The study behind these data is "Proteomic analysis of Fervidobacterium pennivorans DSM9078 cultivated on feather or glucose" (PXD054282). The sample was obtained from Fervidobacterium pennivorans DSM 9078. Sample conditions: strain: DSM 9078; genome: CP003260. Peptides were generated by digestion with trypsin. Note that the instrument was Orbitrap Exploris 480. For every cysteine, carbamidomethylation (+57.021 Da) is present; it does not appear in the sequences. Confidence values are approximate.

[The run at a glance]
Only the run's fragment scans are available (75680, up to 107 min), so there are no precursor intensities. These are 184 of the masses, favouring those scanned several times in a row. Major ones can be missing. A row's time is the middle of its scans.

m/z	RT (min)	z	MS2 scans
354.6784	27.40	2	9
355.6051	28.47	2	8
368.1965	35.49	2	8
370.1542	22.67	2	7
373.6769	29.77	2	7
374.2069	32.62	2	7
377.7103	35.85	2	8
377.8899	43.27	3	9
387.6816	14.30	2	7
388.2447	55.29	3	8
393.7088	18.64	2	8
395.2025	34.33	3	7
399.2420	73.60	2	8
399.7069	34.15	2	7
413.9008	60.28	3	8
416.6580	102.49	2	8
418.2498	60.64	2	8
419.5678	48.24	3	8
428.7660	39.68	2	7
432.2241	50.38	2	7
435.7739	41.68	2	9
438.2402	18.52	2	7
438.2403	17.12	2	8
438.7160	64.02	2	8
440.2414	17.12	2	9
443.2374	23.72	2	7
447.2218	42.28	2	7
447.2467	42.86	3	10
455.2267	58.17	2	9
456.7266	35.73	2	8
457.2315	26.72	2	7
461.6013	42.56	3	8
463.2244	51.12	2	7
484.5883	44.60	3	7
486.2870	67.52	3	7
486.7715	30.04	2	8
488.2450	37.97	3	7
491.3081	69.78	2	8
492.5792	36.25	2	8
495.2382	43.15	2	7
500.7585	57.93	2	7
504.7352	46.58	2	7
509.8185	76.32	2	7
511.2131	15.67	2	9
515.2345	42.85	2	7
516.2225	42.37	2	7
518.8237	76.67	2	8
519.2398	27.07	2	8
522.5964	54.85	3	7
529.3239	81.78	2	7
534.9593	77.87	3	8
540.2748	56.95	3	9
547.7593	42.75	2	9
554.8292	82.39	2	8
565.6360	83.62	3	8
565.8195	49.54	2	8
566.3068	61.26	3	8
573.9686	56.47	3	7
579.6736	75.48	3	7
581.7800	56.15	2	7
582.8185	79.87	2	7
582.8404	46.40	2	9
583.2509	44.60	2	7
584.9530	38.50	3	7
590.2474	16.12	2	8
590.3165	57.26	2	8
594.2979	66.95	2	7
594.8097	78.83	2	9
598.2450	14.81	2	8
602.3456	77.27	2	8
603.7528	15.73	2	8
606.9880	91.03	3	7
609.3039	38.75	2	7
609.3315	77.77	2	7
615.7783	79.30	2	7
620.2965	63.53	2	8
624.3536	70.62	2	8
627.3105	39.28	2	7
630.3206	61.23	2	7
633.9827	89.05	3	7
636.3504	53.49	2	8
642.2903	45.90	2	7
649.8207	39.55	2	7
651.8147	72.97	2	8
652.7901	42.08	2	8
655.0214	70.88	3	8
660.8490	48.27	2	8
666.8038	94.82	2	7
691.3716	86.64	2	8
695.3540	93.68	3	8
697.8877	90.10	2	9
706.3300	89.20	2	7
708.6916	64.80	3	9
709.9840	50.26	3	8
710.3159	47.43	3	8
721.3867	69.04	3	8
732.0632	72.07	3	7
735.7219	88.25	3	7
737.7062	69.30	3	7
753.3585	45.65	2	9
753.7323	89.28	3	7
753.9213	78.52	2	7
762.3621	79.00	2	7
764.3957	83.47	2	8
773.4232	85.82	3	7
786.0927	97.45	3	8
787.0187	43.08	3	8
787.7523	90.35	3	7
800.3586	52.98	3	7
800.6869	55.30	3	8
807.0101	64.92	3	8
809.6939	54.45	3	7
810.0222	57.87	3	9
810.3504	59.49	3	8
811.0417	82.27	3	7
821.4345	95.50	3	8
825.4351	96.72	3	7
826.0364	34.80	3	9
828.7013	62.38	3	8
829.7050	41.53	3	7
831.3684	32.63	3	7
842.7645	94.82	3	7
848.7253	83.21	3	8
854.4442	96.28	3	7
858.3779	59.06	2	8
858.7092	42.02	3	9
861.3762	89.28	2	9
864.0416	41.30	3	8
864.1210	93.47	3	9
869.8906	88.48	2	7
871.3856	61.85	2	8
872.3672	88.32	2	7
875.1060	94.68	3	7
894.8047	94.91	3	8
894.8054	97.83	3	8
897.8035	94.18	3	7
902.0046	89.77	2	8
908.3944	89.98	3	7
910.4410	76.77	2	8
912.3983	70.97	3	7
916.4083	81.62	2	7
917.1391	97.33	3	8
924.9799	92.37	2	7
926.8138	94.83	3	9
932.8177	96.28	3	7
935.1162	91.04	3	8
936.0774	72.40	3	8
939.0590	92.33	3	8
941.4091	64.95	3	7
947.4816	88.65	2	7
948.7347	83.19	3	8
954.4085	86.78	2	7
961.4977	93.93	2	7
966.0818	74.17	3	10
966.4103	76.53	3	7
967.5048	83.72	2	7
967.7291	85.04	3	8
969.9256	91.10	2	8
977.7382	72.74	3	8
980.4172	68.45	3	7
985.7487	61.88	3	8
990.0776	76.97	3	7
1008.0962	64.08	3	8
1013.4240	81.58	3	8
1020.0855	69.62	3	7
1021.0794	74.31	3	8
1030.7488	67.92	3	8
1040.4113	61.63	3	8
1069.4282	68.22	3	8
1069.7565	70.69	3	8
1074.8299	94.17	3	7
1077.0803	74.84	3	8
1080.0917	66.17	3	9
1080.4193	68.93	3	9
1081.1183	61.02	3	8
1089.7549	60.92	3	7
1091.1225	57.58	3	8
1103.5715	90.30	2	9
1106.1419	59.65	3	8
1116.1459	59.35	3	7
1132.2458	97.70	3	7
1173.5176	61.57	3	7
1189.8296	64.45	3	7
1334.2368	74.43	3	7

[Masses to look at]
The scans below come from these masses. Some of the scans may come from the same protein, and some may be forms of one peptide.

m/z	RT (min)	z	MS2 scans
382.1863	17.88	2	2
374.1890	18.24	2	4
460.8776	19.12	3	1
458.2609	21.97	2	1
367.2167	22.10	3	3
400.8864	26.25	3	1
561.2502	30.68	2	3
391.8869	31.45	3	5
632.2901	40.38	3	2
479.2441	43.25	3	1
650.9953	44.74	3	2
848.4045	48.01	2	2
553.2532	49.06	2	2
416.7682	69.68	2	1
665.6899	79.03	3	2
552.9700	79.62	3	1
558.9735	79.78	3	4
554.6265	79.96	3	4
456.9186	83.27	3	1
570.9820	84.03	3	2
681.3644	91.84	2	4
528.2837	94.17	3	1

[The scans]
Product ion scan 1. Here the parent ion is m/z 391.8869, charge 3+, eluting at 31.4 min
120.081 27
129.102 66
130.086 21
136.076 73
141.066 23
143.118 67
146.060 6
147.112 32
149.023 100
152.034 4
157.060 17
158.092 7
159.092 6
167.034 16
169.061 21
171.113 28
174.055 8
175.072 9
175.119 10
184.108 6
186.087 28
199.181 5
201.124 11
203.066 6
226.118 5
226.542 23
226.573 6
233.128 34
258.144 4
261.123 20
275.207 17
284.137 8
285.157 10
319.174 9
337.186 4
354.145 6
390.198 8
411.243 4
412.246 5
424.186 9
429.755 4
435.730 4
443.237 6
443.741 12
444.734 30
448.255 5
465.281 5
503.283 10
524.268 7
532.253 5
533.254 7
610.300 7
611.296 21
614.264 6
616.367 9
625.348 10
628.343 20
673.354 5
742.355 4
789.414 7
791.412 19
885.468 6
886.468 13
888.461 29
Assignments:
mz,ion
147.11,y1+
390.20,y3+
503.28,y4+
616.37,y5+
429.76,y7++
203.07,b2+
129.10,y1-H2O+
130.09,y1-NH3+
258.14,y2-H2O+
175.07,a2+
Top candidate: SDINKIINEK
Probability: 90%

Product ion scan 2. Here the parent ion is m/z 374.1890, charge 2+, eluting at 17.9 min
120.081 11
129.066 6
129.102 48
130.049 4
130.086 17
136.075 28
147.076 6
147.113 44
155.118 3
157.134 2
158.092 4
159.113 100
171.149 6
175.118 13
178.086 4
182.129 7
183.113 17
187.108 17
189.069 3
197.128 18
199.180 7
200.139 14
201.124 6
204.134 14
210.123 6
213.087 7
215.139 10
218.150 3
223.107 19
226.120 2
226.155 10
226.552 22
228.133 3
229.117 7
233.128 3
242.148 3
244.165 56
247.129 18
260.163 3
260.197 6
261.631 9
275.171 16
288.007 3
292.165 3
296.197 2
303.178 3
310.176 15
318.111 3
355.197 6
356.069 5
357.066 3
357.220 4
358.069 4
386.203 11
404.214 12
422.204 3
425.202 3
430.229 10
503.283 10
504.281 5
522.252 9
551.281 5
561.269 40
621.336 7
Assignments:
mz,ion
147.11,y1+
244.17,y2+
430.23,y4+
561.27,y5+
187.11,b2+
129.10,y1-H2O+
130.09,y1-NH3+
226.16,y2-H2O+
355.20,y3-H2O+
159.11,a2+
318.11,int(MGE)
Top candidate: SVMGEPK
Probability: 40%

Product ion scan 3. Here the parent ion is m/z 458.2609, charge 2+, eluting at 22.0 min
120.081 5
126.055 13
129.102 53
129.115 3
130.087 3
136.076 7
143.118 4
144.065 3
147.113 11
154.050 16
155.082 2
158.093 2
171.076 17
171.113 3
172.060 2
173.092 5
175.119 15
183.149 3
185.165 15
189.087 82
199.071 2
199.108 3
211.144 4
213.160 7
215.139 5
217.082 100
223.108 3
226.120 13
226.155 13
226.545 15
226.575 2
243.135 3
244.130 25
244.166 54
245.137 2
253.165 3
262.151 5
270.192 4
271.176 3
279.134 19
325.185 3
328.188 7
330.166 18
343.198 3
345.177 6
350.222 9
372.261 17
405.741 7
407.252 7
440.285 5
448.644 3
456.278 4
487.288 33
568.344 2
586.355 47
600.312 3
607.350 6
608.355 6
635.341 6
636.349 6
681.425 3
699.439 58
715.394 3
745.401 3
Assignments:
mz,ion
147.11,y1+
244.17,y2+
372.26,y3+
487.29,y4+
586.36,y5+
699.44,y6+
350.22,y6++
217.08,b2+
330.17,b3+
129.10,y1-H2O+
130.09,y1-NH3+
226.16,y2-H2O+
568.34,y5-H2O+
681.43,y6-H2O+
405.74,y7-H2O++
199.07,b2-H2O+
189.09,a2+
185.17,int(LV-CO)
213.16,int(LV)
215.14,int(EL-CO)
243.14,int(EL)
244.13,int(DK)
328.19,int(LVD)
343.20,int(VDK)
456.28,int(LVDK)
Top candidate: SELVDKPK
Probability: 99%

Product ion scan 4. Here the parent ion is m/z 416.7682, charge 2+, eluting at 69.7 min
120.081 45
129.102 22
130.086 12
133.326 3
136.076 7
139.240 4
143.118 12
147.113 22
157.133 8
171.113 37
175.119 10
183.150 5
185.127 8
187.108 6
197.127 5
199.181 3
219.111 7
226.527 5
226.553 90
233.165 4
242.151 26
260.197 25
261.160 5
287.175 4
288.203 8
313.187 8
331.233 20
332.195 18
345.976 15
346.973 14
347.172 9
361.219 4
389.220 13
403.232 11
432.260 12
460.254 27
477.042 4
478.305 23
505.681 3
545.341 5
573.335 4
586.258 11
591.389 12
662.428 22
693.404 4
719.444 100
Assignments:
mz,ion
147.11,y1+
260.20,y2+
331.23,y3+
478.31,y4+
591.39,y5+
662.43,y6+
719.44,y7+
171.11,b2+
242.15,b3+
573.34,b6+
129.10,y1-H2O+
130.09,y1-NH3+
143.12,a2+
545.34,a6+
157.13,int(AL-CO)
185.13,int(AL)
219.11,int(FA)
233.17,int(LF-CO)
261.16,int(LF)
332.20,int(ALF)
389.22,int(GALF)
403.23,int(ALFA)
120.08,immonium F
Top candidate: IGALFALK
Probability: 99%

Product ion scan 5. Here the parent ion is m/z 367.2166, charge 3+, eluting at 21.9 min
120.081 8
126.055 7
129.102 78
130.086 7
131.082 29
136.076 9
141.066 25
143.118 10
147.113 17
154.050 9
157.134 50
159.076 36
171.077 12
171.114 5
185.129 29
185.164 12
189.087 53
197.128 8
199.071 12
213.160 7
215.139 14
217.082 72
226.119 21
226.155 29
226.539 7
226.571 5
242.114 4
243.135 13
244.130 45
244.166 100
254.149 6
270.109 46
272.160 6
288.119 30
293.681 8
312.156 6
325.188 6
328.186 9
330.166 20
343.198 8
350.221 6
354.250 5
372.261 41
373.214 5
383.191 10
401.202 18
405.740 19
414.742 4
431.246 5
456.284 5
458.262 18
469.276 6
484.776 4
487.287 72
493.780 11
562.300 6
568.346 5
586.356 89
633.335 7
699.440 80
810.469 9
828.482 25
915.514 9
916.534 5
Relative to scan 3, this peptide measures about 184.12 Da heavier. Recurring here: that scan's y1+, y2+, y3+, y4+, y5+, y6+ and y6++. Shifted by that mass: scan 3's b2+ to 401.20 (b4+ here).
Assignments:
mz,ion
147.11,y1+
244.17,y2+
372.26,y3+
487.29,y4+
586.36,y5+
293.68,y5++
699.44,y6+
350.22,y6++
828.48,y7+
414.74,y7++
915.51,y8+
458.26,y8++
493.78,y9++
185.13,b2+
272.16,b3+
401.20,b4+
129.10,y1-H2O+
130.09,y1-NH3+
226.16,y2-H2O+
354.25,y3-H2O+
469.28,y4-H2O+
568.35,y5-H2O+
810.47,y7-H2O+
405.74,y7-H2O++
484.78,y9-H2O++
254.15,b3-H2O+
383.19,b4-H2O+
157.13,a2+
131.08,int(AS-CO)
141.07,int(AS-H2O)
159.08,int(AS)
185.16,int(LV-CO)
189.09,int(SE-CO)
199.07,int(SE-H2O)
213.16,int(LV)
215.14,int(EL-CO)
217.08,int(SE)
243.14,int(EL)
244.13,int(DK)
270.11,int(ASE-H2O)
288.12,int(ASE)
312.16,int(SEL-H2O)
328.19,int(LVD)
330.17,int(SEL)
343.20,int(VDK)
456.28,int(LVDK)
Top candidate: IASELVDKPK
Probability: 99%

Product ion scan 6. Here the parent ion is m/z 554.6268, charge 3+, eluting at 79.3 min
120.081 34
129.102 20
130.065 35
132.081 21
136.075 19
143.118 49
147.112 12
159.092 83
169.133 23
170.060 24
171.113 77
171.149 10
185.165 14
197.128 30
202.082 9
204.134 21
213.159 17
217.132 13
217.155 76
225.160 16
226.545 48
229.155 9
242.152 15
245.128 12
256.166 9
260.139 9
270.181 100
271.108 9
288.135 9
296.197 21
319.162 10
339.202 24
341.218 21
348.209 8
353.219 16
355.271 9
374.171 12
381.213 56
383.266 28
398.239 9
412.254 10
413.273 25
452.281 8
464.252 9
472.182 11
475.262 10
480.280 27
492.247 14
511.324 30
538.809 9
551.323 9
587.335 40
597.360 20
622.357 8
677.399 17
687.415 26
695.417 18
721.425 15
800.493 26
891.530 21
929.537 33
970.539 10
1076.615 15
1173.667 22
Assignments:
mz,ion
147.11,y1+
204.13,y2+
319.16,y3+
475.26,y4+
687.42,y6+
800.49,y7+
929.54,y8+
1076.62,y9+
538.81,y9++
1173.67,y10+
587.34,y10++
288.14,b2+
129.10,y1-H2O+
472.18,b4-NH3+
260.14,a2+
374.17,int(PFE)
120.08,immonium F
159.09,immonium W
Top candidate: WTSNPFELVIRDGK
Probability: 99%

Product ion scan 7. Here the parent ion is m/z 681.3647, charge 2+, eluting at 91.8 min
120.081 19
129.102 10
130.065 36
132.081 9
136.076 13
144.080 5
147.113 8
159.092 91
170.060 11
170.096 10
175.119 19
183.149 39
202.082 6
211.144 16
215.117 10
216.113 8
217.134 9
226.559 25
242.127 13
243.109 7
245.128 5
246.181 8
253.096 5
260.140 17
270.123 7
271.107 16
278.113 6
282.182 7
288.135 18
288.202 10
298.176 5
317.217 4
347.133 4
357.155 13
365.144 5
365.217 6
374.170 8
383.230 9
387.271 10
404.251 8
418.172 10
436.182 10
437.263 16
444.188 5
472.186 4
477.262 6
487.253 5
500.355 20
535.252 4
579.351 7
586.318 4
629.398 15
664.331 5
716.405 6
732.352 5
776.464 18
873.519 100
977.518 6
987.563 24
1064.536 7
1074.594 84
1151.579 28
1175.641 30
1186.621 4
Compared with scan 6, the neutral mass is about 300.14 Da lighter. The peaks in common include scan 6's b2+. Moved by the same mass: scan 6's y4+ to 175.12 (y1+ here), y6+ to 387.27 (y3+ here), y7+ to 500.36 (y4+ here), y8+ to 629.40 (y5+ here), y9+ to 776.46 (y6+ here).
Assignments:
mz,ion
175.12,y1+
288.20,y2+
387.27,y3+
500.36,y4+
629.40,y5+
776.46,y6+
873.52,y7+
437.26,y7++
987.56,y8+
1074.59,y9+
1175.64,y10+
288.14,b2+
270.12,b2-H2O+
357.16,b3-H2O+
472.19,b4-NH3+
260.14,a2+
202.08,int(SN)
217.13,int(PF-CO)
245.13,int(PF)
374.17,int(PFE)
487.25,int(PFEL)
120.08,immonium F
159.09,immonium W
Top candidate: WTSNPFELVIR
Probability: 99%

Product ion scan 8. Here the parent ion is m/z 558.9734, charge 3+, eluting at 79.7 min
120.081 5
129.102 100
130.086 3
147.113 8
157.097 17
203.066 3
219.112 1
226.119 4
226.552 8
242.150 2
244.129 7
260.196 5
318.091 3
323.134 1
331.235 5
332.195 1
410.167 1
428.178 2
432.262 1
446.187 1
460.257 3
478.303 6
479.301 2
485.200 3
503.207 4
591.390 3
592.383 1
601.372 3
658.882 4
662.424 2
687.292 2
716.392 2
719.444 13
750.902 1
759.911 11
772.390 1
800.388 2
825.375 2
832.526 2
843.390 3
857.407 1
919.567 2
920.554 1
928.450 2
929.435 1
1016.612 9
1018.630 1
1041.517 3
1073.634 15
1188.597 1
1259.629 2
Compared with scan 4, this peptide measures about 842.38 Da heavier. Shared peaks include that scan's y1+, y2+, y3+, y4+, y5+, y6+ and y7+.
Assignments:
mz,ion
147.11,y1+
260.20,y2+
331.24,y3+
478.30,y4+
591.39,y5+
662.42,y6+
719.44,y7+
832.53,y8+
919.57,y9+
1016.61,y10+
1073.63,y11+
601.37,y12++
658.88,y13++
716.39,y14++
759.91,y15++
157.10,b2+
244.13,b3+
843.39,b9+
130.09,y1-NH3+
750.90,y15-H2O++
226.12,b3-H2O+
825.38,b9-H2O+
129.10,a2+
203.07,int(SD)
219.11,int(FA)
242.15,int(IGA)
318.09,int(SDD)
332.20,int(ALF)
446.19,int(SDDK)
120.08,immonium F
Top candidate: GVSDDKGPSIGALFALK
Probability: 99%

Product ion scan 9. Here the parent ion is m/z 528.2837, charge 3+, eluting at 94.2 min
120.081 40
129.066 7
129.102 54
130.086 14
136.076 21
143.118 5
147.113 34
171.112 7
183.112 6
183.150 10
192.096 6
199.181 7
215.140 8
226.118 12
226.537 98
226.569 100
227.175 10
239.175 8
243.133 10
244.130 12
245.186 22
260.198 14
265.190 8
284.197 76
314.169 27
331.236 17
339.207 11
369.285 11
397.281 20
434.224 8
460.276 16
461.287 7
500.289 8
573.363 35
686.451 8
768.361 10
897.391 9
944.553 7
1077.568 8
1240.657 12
Assignments:
mz,ion
147.11,y1+
260.20,y2+
331.24,y3+
460.28,y4+
573.36,y5+
686.45,y6+
1077.57,y9+
1240.66,y10+
768.36,b6+
897.39,b7+
129.10,y1-H2O+
130.09,y1-NH3+
314.17,int(LEA)
120.08,immonium F
136.08,immonium Y
Top candidate: VDKYFDEILEALK
Probability: 99%

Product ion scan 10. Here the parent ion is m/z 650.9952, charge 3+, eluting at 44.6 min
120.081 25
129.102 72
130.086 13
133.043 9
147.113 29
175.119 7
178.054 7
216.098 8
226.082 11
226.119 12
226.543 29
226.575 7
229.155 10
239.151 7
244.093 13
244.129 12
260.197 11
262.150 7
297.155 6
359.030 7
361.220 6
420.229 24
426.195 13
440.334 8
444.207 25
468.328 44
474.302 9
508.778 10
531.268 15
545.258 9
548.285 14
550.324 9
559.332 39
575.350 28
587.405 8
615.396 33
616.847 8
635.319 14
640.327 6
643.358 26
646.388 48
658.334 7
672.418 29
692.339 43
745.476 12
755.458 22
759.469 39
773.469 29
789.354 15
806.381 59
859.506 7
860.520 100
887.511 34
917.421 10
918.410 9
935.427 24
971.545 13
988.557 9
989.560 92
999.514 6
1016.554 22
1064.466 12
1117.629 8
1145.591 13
Assignments:
mz,ion
147.11,y1+
260.20,y2+
420.23,y3+
548.29,y4+
635.32,y5+
692.34,y6+
806.38,y7+
935.43,y8+
1064.47,y9+
468.33,b4+
615.40,b5+
672.42,b6+
773.47,b7+
887.51,b8+
1016.55,b9+
508.78,b9++
1145.59,b10+
129.10,y1-H2O+
130.09,y1-NH3+
789.35,y7-NH3+
917.42,y8-H2O+
239.15,b2-NH3+
120.08,b2-NH3++
755.46,b7-H2O+
440.33,a4+
587.41,a5+
745.48,a7+
988.56,a9+
216.10,int(TN)
226.08,int(NE-H2O)
244.09,int(NE)
133.04,immonium C(cam)
Top candidate: VRVIFGTNEENGSQCLK
Probability: 99%

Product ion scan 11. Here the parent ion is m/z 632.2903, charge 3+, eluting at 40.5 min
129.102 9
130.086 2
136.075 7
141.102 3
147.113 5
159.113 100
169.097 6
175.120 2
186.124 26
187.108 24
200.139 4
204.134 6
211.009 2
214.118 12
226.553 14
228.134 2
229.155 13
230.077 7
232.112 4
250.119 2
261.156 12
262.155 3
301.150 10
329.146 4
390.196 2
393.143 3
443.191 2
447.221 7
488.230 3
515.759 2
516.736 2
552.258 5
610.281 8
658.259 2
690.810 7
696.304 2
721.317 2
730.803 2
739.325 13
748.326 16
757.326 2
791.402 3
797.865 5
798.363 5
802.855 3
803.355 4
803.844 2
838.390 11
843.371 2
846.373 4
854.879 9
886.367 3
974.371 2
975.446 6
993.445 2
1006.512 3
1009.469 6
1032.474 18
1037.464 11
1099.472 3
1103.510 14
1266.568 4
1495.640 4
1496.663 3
Assignments:
mz,ion
147.11,y1+
204.13,y2+
261.16,y3+
390.20,y4+
447.22,y5+
610.28,y6+
739.33,y7+
838.39,y8+
975.45,y9+
488.23,y9++
1032.47,y10+
516.74,y10++
1103.51,y11+
552.26,y11++
1266.57,y12+
690.81,y13++
1495.64,y14+
748.33,y14++
797.87,y15++
854.88,y16++
187.11,b2+
301.15,b3+
846.37,b16++
129.10,y1-H2O+
130.09,y1-NH3+
186.12,y2-H2O+
721.32,y7-H2O+
169.10,b2-H2O+
159.11,a2+
214.12,int(VN)
230.08,int(DN)
329.15,int(NVD)
393.14,int(DNY)
443.19,int(NVDN)
136.08,immonium Y
798.36,y15++ iso1
Top candidate: SVNVDNYAGHVEYGEGGK
Probability: 99%

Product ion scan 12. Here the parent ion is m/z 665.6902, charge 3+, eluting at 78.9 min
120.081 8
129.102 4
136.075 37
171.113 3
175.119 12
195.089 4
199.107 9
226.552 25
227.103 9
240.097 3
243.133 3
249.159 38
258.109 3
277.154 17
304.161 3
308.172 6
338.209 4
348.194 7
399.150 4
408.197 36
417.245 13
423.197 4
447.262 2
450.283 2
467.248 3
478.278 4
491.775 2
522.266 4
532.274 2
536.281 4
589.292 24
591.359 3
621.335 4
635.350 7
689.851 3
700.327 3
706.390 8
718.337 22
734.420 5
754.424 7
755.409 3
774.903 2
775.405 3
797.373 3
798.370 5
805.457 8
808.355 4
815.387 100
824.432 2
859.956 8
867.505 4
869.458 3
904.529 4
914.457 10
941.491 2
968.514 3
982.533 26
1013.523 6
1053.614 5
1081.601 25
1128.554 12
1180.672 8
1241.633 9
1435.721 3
Assignments:
mz,ion
175.12,y1+
304.16,y2+
417.25,y3+
532.27,y4+
589.29,y5+
718.34,y6+
815.39,y7+
408.20,y7++
914.46,y8+
1013.52,y9+
1128.55,y10+
1241.63,y11+
689.85,y12++
1435.72,y13+
774.90,y14++
824.43,y15++
859.96,y16++
941.49,y17++
277.15,b2+
348.19,b3+
447.26,b4+
754.42,b7+
867.51,b8+
982.53,b9+
491.78,b9++
1081.60,b10+
1180.67,b11+
700.33,y6-H2O+
797.37,y7-H2O+
798.37,y7-NH3+
249.16,a2+
1053.61,a10+
171.11,int(AV)
195.09,int(GH)
199.11,int(PE-CO)
227.10,int(PE)
243.13,int(IE)
308.17,int(LGH)
399.15,int(PEGD)
423.20,int(GHLD)
136.08,immonium Y
775.41,y14++ iso1
Top candidate: LYAVLGHLDVVPEGDIER
Probability: 50%
Next best: IYAVLGHLDVVPEGDIER 50%

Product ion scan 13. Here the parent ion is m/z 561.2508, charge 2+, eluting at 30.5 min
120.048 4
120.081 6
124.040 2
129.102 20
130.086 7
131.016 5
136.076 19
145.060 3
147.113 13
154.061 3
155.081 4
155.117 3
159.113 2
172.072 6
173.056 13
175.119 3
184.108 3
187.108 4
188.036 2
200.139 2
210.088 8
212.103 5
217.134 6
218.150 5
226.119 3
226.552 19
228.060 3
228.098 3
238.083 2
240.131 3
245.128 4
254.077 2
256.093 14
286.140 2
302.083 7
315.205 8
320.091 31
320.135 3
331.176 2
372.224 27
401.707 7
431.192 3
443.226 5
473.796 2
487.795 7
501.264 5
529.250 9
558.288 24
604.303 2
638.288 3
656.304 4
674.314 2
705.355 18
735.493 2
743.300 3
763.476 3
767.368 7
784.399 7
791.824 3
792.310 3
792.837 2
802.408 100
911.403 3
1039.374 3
Assignments:
mz,ion
147.11,y1+
218.15,y2+
315.21,y3+
372.22,y4+
501.26,y5+
558.29,y6+
705.36,y7+
802.41,y8+
401.71,y8++
173.06,b2+
320.09,b3+
129.10,y1-H2O+
130.09,y1-NH3+
200.14,y2-H2O+
784.40,y8-H2O+
256.09,b3-CH4SO+
302.08,b3-H2O+
743.30,b8-CH4SO+
145.06,a2+
529.25,prec-CH4SO++
155.08,int(GP)
217.13,int(PF-CO)
226.12,int(GPA)
245.13,int(PF)
431.19,int(PFGE)
120.08,immonium F
Top candidate: DGM(ox)PFGEGPAK
Probability: 99%

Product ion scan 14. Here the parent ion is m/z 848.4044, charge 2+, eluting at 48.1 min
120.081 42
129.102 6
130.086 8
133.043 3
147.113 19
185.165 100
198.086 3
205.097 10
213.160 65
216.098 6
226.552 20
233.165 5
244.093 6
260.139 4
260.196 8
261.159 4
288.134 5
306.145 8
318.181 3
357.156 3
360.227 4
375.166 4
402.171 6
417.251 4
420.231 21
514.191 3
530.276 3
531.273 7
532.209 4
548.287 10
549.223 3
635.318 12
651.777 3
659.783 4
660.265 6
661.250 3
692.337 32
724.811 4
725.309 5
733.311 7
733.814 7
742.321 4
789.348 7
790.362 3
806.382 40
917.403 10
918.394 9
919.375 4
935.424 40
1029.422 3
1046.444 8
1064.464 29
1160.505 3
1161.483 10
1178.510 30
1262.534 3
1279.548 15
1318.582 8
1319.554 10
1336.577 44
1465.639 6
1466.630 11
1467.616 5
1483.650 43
Relative to scan 10, the neutral mass is about 255.17 Da lighter. Shared peaks include that scan's y2+, y3+, y4+, y5+, y6+, y7+, y8+ and y9+. Shifted by that mass: that scan's b4+ to 213.16 (b2+ here), b5+ to 360.23 (b3+ here), b6+ to 417.25 (b4+ here).
Assignments:
mz,ion
147.11,y1+
260.20,y2+
420.23,y3+
548.29,y4+
635.32,y5+
692.34,y6+
806.38,y7+
935.42,y8+
1064.46,y9+
1178.51,y10+
1279.55,y11+
1336.58,y12+
1483.65,y13+
742.32,y13++
213.16,b2+
360.23,b3+
417.25,b4+
129.10,y1-H2O+
130.09,y1-NH3+
530.28,y4-H2O+
789.35,y7-NH3+
917.40,y8-H2O+
918.39,y8-NH3+
1046.44,y9-H2O+
1160.51,y10-H2O+
1161.48,y10-NH3+
1262.53,y11-NH3+
1318.58,y12-H2O+
1319.55,y12-NH3+
659.78,y12-H2O++
1465.64,y13-H2O+
1466.63,y13-NH3+
733.81,y13-NH3++
790.36,y14-NH3++
185.17,a2+
198.09,int(TN-H2O)
205.10,int(FG)
216.10,int(TN)
233.17,int(IF-CO)
244.09,int(NE)
261.16,int(IF)
288.13,int(FGT-H2O)
306.15,int(FGT)
318.18,int(IFG)
120.08,immonium F
133.04,immonium C(cam)
Top candidate: VIFGTNEENGSQCLK
Probability: 99%

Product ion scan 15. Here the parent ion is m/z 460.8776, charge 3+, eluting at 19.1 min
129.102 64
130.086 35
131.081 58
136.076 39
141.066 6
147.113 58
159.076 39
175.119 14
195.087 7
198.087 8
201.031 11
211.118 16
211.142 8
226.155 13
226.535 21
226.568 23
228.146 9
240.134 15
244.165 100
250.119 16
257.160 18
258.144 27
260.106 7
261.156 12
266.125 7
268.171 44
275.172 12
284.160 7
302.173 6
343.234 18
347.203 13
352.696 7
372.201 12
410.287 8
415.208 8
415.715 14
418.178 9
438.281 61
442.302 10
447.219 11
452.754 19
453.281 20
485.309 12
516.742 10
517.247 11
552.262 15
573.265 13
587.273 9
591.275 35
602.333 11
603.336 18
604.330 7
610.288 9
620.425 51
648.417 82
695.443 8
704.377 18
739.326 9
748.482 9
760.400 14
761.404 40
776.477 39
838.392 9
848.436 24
Against scan 11, this peptide measures about 514.24 Da lighter. Recurring here: that scan's y1+, y3+, y5+, y6+, y7+, y8+, y10++ and y11++.
Assignments:
mz,ion
147.11,y1+
261.16,y3+
131.08,y3++
447.22,y5+
610.29,y6+
739.33,y7+
838.39,y8+
516.74,y10++
552.26,y11++
129.10,y1-H2O+
130.09,y1-NH3+
260.11,b2-H2O+
250.12,a2+
266.13,int(AGH)
136.08,immonium Y
517.25,y10++ iso1
Top candidate: NYAGHVEYGEGGK
Probability: 99%

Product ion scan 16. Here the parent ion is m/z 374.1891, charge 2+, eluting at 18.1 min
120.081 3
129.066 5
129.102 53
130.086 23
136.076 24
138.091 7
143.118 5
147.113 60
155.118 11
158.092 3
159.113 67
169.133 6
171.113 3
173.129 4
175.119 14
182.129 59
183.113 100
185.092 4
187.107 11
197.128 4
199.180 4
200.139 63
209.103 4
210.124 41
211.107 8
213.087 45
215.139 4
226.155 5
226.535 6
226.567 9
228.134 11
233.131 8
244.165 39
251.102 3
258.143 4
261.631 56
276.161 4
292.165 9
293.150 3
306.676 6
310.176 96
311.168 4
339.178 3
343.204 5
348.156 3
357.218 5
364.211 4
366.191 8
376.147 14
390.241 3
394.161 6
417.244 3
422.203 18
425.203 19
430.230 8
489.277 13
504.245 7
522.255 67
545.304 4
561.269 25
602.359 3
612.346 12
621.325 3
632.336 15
Assignments:
mz,ion
147.11,y1+
244.17,y2+
430.23,y4+
561.27,y5+
187.11,b2+
129.10,y1-H2O+
130.09,y1-NH3+
226.16,y2-H2O+
159.11,a2+
Top candidate: SVMGEPK
Probability: 40%

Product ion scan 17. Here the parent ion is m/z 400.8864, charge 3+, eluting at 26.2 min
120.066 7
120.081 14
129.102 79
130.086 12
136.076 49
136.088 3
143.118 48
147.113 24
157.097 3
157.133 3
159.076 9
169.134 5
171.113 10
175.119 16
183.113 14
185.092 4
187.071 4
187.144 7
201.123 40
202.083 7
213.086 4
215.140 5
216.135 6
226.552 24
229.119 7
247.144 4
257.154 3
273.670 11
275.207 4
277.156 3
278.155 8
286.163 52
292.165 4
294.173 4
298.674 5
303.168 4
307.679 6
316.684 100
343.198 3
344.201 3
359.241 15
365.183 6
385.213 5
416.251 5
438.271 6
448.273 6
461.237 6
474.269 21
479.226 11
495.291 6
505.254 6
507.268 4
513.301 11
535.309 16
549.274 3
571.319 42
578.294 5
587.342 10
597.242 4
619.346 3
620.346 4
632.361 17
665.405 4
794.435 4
Assignments:
mz,ion
147.11,y1+
275.21,y2+
438.27,y3+
665.41,y5+
794.44,y6+
535.31,y8++
129.10,y1-H2O+
130.09,y1-NH3+
120.08,immonium F
136.08,immonium Y
Top candidate: MKFENIYKK
Probability: 98%
Likely also present: VKDIYVNSMK (3+, m/z 399.55): y2+ 278.16, b3+ 343.20, y3+ 365.18, y4+ 479.23, y5+ 578.29, b5+ 619.35

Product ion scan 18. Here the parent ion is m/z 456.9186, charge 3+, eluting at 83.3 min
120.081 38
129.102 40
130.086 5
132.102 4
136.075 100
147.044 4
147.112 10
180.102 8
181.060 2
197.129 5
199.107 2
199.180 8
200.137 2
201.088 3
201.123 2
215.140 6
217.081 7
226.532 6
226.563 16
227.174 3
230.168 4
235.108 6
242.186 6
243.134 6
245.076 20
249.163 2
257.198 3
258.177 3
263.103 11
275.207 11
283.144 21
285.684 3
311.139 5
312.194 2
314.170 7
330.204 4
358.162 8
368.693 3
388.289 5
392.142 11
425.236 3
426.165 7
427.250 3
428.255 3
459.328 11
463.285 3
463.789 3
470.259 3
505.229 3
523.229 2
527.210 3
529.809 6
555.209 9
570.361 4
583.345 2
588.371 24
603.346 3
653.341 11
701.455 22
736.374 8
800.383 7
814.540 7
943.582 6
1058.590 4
Assignments:
mz,ion
147.11,y1+
275.21,y2+
388.29,y3+
459.33,y4+
230.17,y4++
588.37,y5+
701.46,y6+
814.54,y7+
943.58,y8+
529.81,y9++
603.35,y10++
311.14,b2+
426.17,b3+
555.21,b4+
129.10,y1-H2O+
130.09,y1-NH3+
257.20,y2-H2O+
258.18,y2-NH3+
570.36,y5-H2O+
285.68,y5-H2O++
463.29,y8-H2O++
283.14,a2+
527.21,a4+
199.18,int(IL-CO)
201.09,int(EA)
215.14,int(EI-CO)
217.08,int(DE-CO)
227.17,int(IL)
235.11,int(FD-CO)
242.19,int(LK)
243.13,int(EI)
245.08,int(DE)
263.10,int(FD)
314.17,int(LEA)
358.16,int(DEI)
392.14,int(FDE)
505.23,int(FDEI)
120.08,immonium F
136.08,immonium Y
463.79,y8-H2O++ iso1
Top candidate: YFDEILEALKK
Probability: 99%

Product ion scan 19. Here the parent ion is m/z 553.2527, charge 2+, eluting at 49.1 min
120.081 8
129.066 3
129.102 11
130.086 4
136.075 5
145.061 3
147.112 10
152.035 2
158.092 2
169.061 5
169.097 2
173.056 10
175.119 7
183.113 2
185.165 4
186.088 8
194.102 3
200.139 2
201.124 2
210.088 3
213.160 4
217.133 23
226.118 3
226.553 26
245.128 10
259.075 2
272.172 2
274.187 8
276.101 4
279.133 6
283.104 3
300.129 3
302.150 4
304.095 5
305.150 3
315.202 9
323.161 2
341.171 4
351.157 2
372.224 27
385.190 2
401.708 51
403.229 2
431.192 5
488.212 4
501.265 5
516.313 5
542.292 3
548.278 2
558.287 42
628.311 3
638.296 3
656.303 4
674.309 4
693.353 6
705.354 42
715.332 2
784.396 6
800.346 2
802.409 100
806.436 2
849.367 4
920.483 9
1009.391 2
Compared with scan 13, this peptide measures about 16.00 Da lighter. Shared peaks include that scan's y1+, y3+, y4+, y5+, y6+, y7+, y8+ and y8++. Moved by the same mass: scan 13's b3+ to 304.10.
Assignments:
mz,ion
147.11,y1+
315.20,y3+
372.22,y4+
501.27,y5+
558.29,y6+
705.35,y7+
802.41,y8+
401.71,y8++
173.06,b2+
304.10,b3+
129.10,y1-H2O+
130.09,y1-NH3+
200.14,y2-H2O+
201.12,y2-NH3+
784.40,y8-H2O+
145.06,a2+
276.10,a3+
169.10,int(PA)
217.13,int(PF-CO)
226.12,int(GPA)
245.13,int(PF)
302.15,int(PFG)
431.19,int(PFGE)
488.21,int(PFGEG)
120.08,immonium F
Top candidate: DGMPFGEGPAK
Probability: 99%

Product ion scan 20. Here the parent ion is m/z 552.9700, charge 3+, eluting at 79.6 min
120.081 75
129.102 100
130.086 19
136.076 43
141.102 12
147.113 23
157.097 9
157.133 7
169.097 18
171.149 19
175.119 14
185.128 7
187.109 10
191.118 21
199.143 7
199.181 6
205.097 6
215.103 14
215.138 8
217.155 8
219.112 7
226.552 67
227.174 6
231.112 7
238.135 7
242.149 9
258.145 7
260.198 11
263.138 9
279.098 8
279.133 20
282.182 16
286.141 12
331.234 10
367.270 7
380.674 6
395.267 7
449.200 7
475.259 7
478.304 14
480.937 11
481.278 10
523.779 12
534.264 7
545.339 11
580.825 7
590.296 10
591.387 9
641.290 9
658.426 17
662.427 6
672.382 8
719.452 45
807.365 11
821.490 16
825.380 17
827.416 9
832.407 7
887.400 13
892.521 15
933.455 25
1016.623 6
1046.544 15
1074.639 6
Assignments:
mz,ion
147.11,y1+
260.20,y2+
331.23,y3+
478.30,y4+
591.39,y5+
662.43,y6+
719.45,y7+
1016.62,y10+
157.10,b2+
641.29,b7+
825.38,b9+
590.30,b13++
130.09,y1-NH3+
807.37,b9-H2O+
129.10,a2+
242.15,int(IGA)
258.15,int(SIG)
120.08,immonium F
Top candidate: GVSD(-h2o)DKGPSIGALFALK
Probability: 30%
Next best: GVSDD(-h2o)KGPSIGALFALK 30%; GVS(-h2o)DDKGPSIGALFALK 25%

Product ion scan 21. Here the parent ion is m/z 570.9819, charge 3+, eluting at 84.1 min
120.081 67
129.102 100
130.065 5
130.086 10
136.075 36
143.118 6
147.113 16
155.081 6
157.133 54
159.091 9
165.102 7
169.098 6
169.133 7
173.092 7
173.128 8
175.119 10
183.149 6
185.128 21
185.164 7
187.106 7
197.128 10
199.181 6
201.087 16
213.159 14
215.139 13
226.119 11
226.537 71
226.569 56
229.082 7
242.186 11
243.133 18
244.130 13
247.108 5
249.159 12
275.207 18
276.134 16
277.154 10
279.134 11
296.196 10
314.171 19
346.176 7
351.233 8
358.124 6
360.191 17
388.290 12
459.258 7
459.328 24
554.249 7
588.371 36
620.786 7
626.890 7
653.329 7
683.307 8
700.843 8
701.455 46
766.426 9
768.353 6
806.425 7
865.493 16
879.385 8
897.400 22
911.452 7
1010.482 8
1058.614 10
Compared with scan 9, the neutral mass is about 128.09 Da heavier. The peaks in common include that scan's b6+, b7+ and y1+. Moved by the same mass: scan 9's y2+ to 388.29 (y3+ here), y3+ to 459.33 (y4+ here), y4+ to 588.37 (y5+ here), y5+ to 701.46 (y6+ here).
Assignments:
mz,ion
147.11,y1+
275.21,y2+
388.29,y3+
459.33,y4+
588.37,y5+
701.46,y6+
351.23,y6++
1058.61,y9+
806.43,y13++
653.33,b5+
768.35,b6+
897.40,b7+
1010.48,b8+
129.10,y1-H2O+
130.09,y1-NH3+
879.39,b7-H2O+
187.11,a2+
314.17,int(LEA)
120.08,immonium F
136.08,immonium Y
Top candidate: VDKYFDEILEALKK
Probability: 99%

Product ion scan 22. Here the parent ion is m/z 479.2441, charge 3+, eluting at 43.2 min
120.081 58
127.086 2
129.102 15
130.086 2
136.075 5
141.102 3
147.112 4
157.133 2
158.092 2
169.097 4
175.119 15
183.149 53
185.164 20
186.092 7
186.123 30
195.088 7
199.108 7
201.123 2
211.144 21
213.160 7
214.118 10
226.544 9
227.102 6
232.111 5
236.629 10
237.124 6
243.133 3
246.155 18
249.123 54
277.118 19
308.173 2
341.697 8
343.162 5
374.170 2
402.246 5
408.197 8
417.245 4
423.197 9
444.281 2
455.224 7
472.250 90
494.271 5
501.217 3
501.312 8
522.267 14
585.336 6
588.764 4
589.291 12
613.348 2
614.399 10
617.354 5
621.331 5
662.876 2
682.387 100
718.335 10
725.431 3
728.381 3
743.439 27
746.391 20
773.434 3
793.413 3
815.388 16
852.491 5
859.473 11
Assignments:
mz,ion
175.12,y1+
417.25,y3+
589.29,y5+
718.34,y6+
815.39,y7+
408.20,y7++
195.09,b2+
308.17,b3+
423.20,b4+
522.27,b5+
621.33,b6+
158.09,y1-NH3+
494.27,a5+
Top candidate: GHLDVVPEGDIER
Probability: 90%

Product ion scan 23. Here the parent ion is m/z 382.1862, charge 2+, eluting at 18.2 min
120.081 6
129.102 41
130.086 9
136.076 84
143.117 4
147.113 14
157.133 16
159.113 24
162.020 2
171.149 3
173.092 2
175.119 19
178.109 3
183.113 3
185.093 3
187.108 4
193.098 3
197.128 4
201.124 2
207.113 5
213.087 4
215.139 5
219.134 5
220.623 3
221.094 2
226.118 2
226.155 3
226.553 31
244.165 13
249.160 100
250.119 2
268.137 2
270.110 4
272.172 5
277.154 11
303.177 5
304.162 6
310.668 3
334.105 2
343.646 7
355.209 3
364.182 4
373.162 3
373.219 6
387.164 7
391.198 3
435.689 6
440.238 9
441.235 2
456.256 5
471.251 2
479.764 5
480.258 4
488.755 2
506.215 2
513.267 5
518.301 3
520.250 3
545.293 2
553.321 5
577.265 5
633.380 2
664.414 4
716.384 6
Assignments:
mz,ion
147.11,y1+
244.17,y2+
577.27,y5+
187.11,b2+
129.10,y1-H2O+
130.09,y1-NH3+
226.16,y2-H2O+
513.27,y5-CH4SO+
159.11,a2+
Top candidate: SVM(ox)GEPK
Probability: 25%

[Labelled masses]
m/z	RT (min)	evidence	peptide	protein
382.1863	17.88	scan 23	SVM(ox)GEPK (only a guess)	Dipeptidase, putative (H9UCS2), if the peptide is right
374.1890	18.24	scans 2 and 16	SVMGEPK (only a guess)	Dipeptidase, putative (H9UCS2), if the peptide is right
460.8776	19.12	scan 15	NYAGHVEYGEGGK	Dipeptidase, putative (H9UCS2)
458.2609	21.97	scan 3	SELVDKPK	Dipeptidase, putative (H9UCS2)
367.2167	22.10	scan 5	IASELVDKPK	Dipeptidase, putative (H9UCS2)
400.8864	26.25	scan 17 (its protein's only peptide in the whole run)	MKFENIYKK	Na+/melibiose symporter-like transporter (H9UB20) (rests on one peptide)
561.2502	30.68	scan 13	DGM(ox)PFGEGPAK	Dipeptidase, putative (H9UCS2)
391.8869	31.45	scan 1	SDINKIINEK	Dipeptidase, putative (H9UCS2)
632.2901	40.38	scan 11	SVNVDNYAGHVEYGEGGK	Dipeptidase, putative (H9UCS2)
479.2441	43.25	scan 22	GHLDVVPEGDIER	Dipeptidase, putative (H9UCS2)
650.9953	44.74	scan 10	VRVIFGTNEENGSQCLK	Dipeptidase, putative (H9UCS2)
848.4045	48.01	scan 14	VIFGTNEENGSQCLK	Dipeptidase, putative (H9UCS2)
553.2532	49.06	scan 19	DGMPFGEGPAK	Dipeptidase, putative (H9UCS2)
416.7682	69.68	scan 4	IGALFALK	Dipeptidase, putative (H9UCS2)
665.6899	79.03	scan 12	LYAVLGHLDVVPEGDIER (I or L uncertain)	Dipeptidase, putative (H9UCS2)
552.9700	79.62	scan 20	GVSD(-h2o)DKGPSIGALFALK (site uncertain)	Dipeptidase, putative (H9UCS2)
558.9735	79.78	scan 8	GVSDDKGPSIGALFALK	Dipeptidase, putative (H9UCS2)
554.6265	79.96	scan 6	WTSNPFELVIRDGK	Dipeptidase, putative (H9UCS2)
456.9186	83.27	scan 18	YFDEILEALKK	Dipeptidase, putative (H9UCS2)
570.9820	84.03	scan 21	VDKYFDEILEALKK	Dipeptidase, putative (H9UCS2)
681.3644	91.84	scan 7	WTSNPFELVIR	Dipeptidase, putative (H9UCS2)
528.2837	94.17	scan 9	VDKYFDEILEALK	Dipeptidase, putative (H9UCS2)

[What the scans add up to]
- Scans 1, 3, 4, 5, 6, 7, 8, 9, 10, 11, 12, 13, 14, 15, 18, 19, 20, 21 and 22: 17 peptides of Dipeptidase, putative (Ferpe_1227, H9UCS2). These scans cover residues 2-25, 38-48, 64-113, 118-144 and 147-163 of its 463 residues. Scans 2, 16 and 23 may belong here too.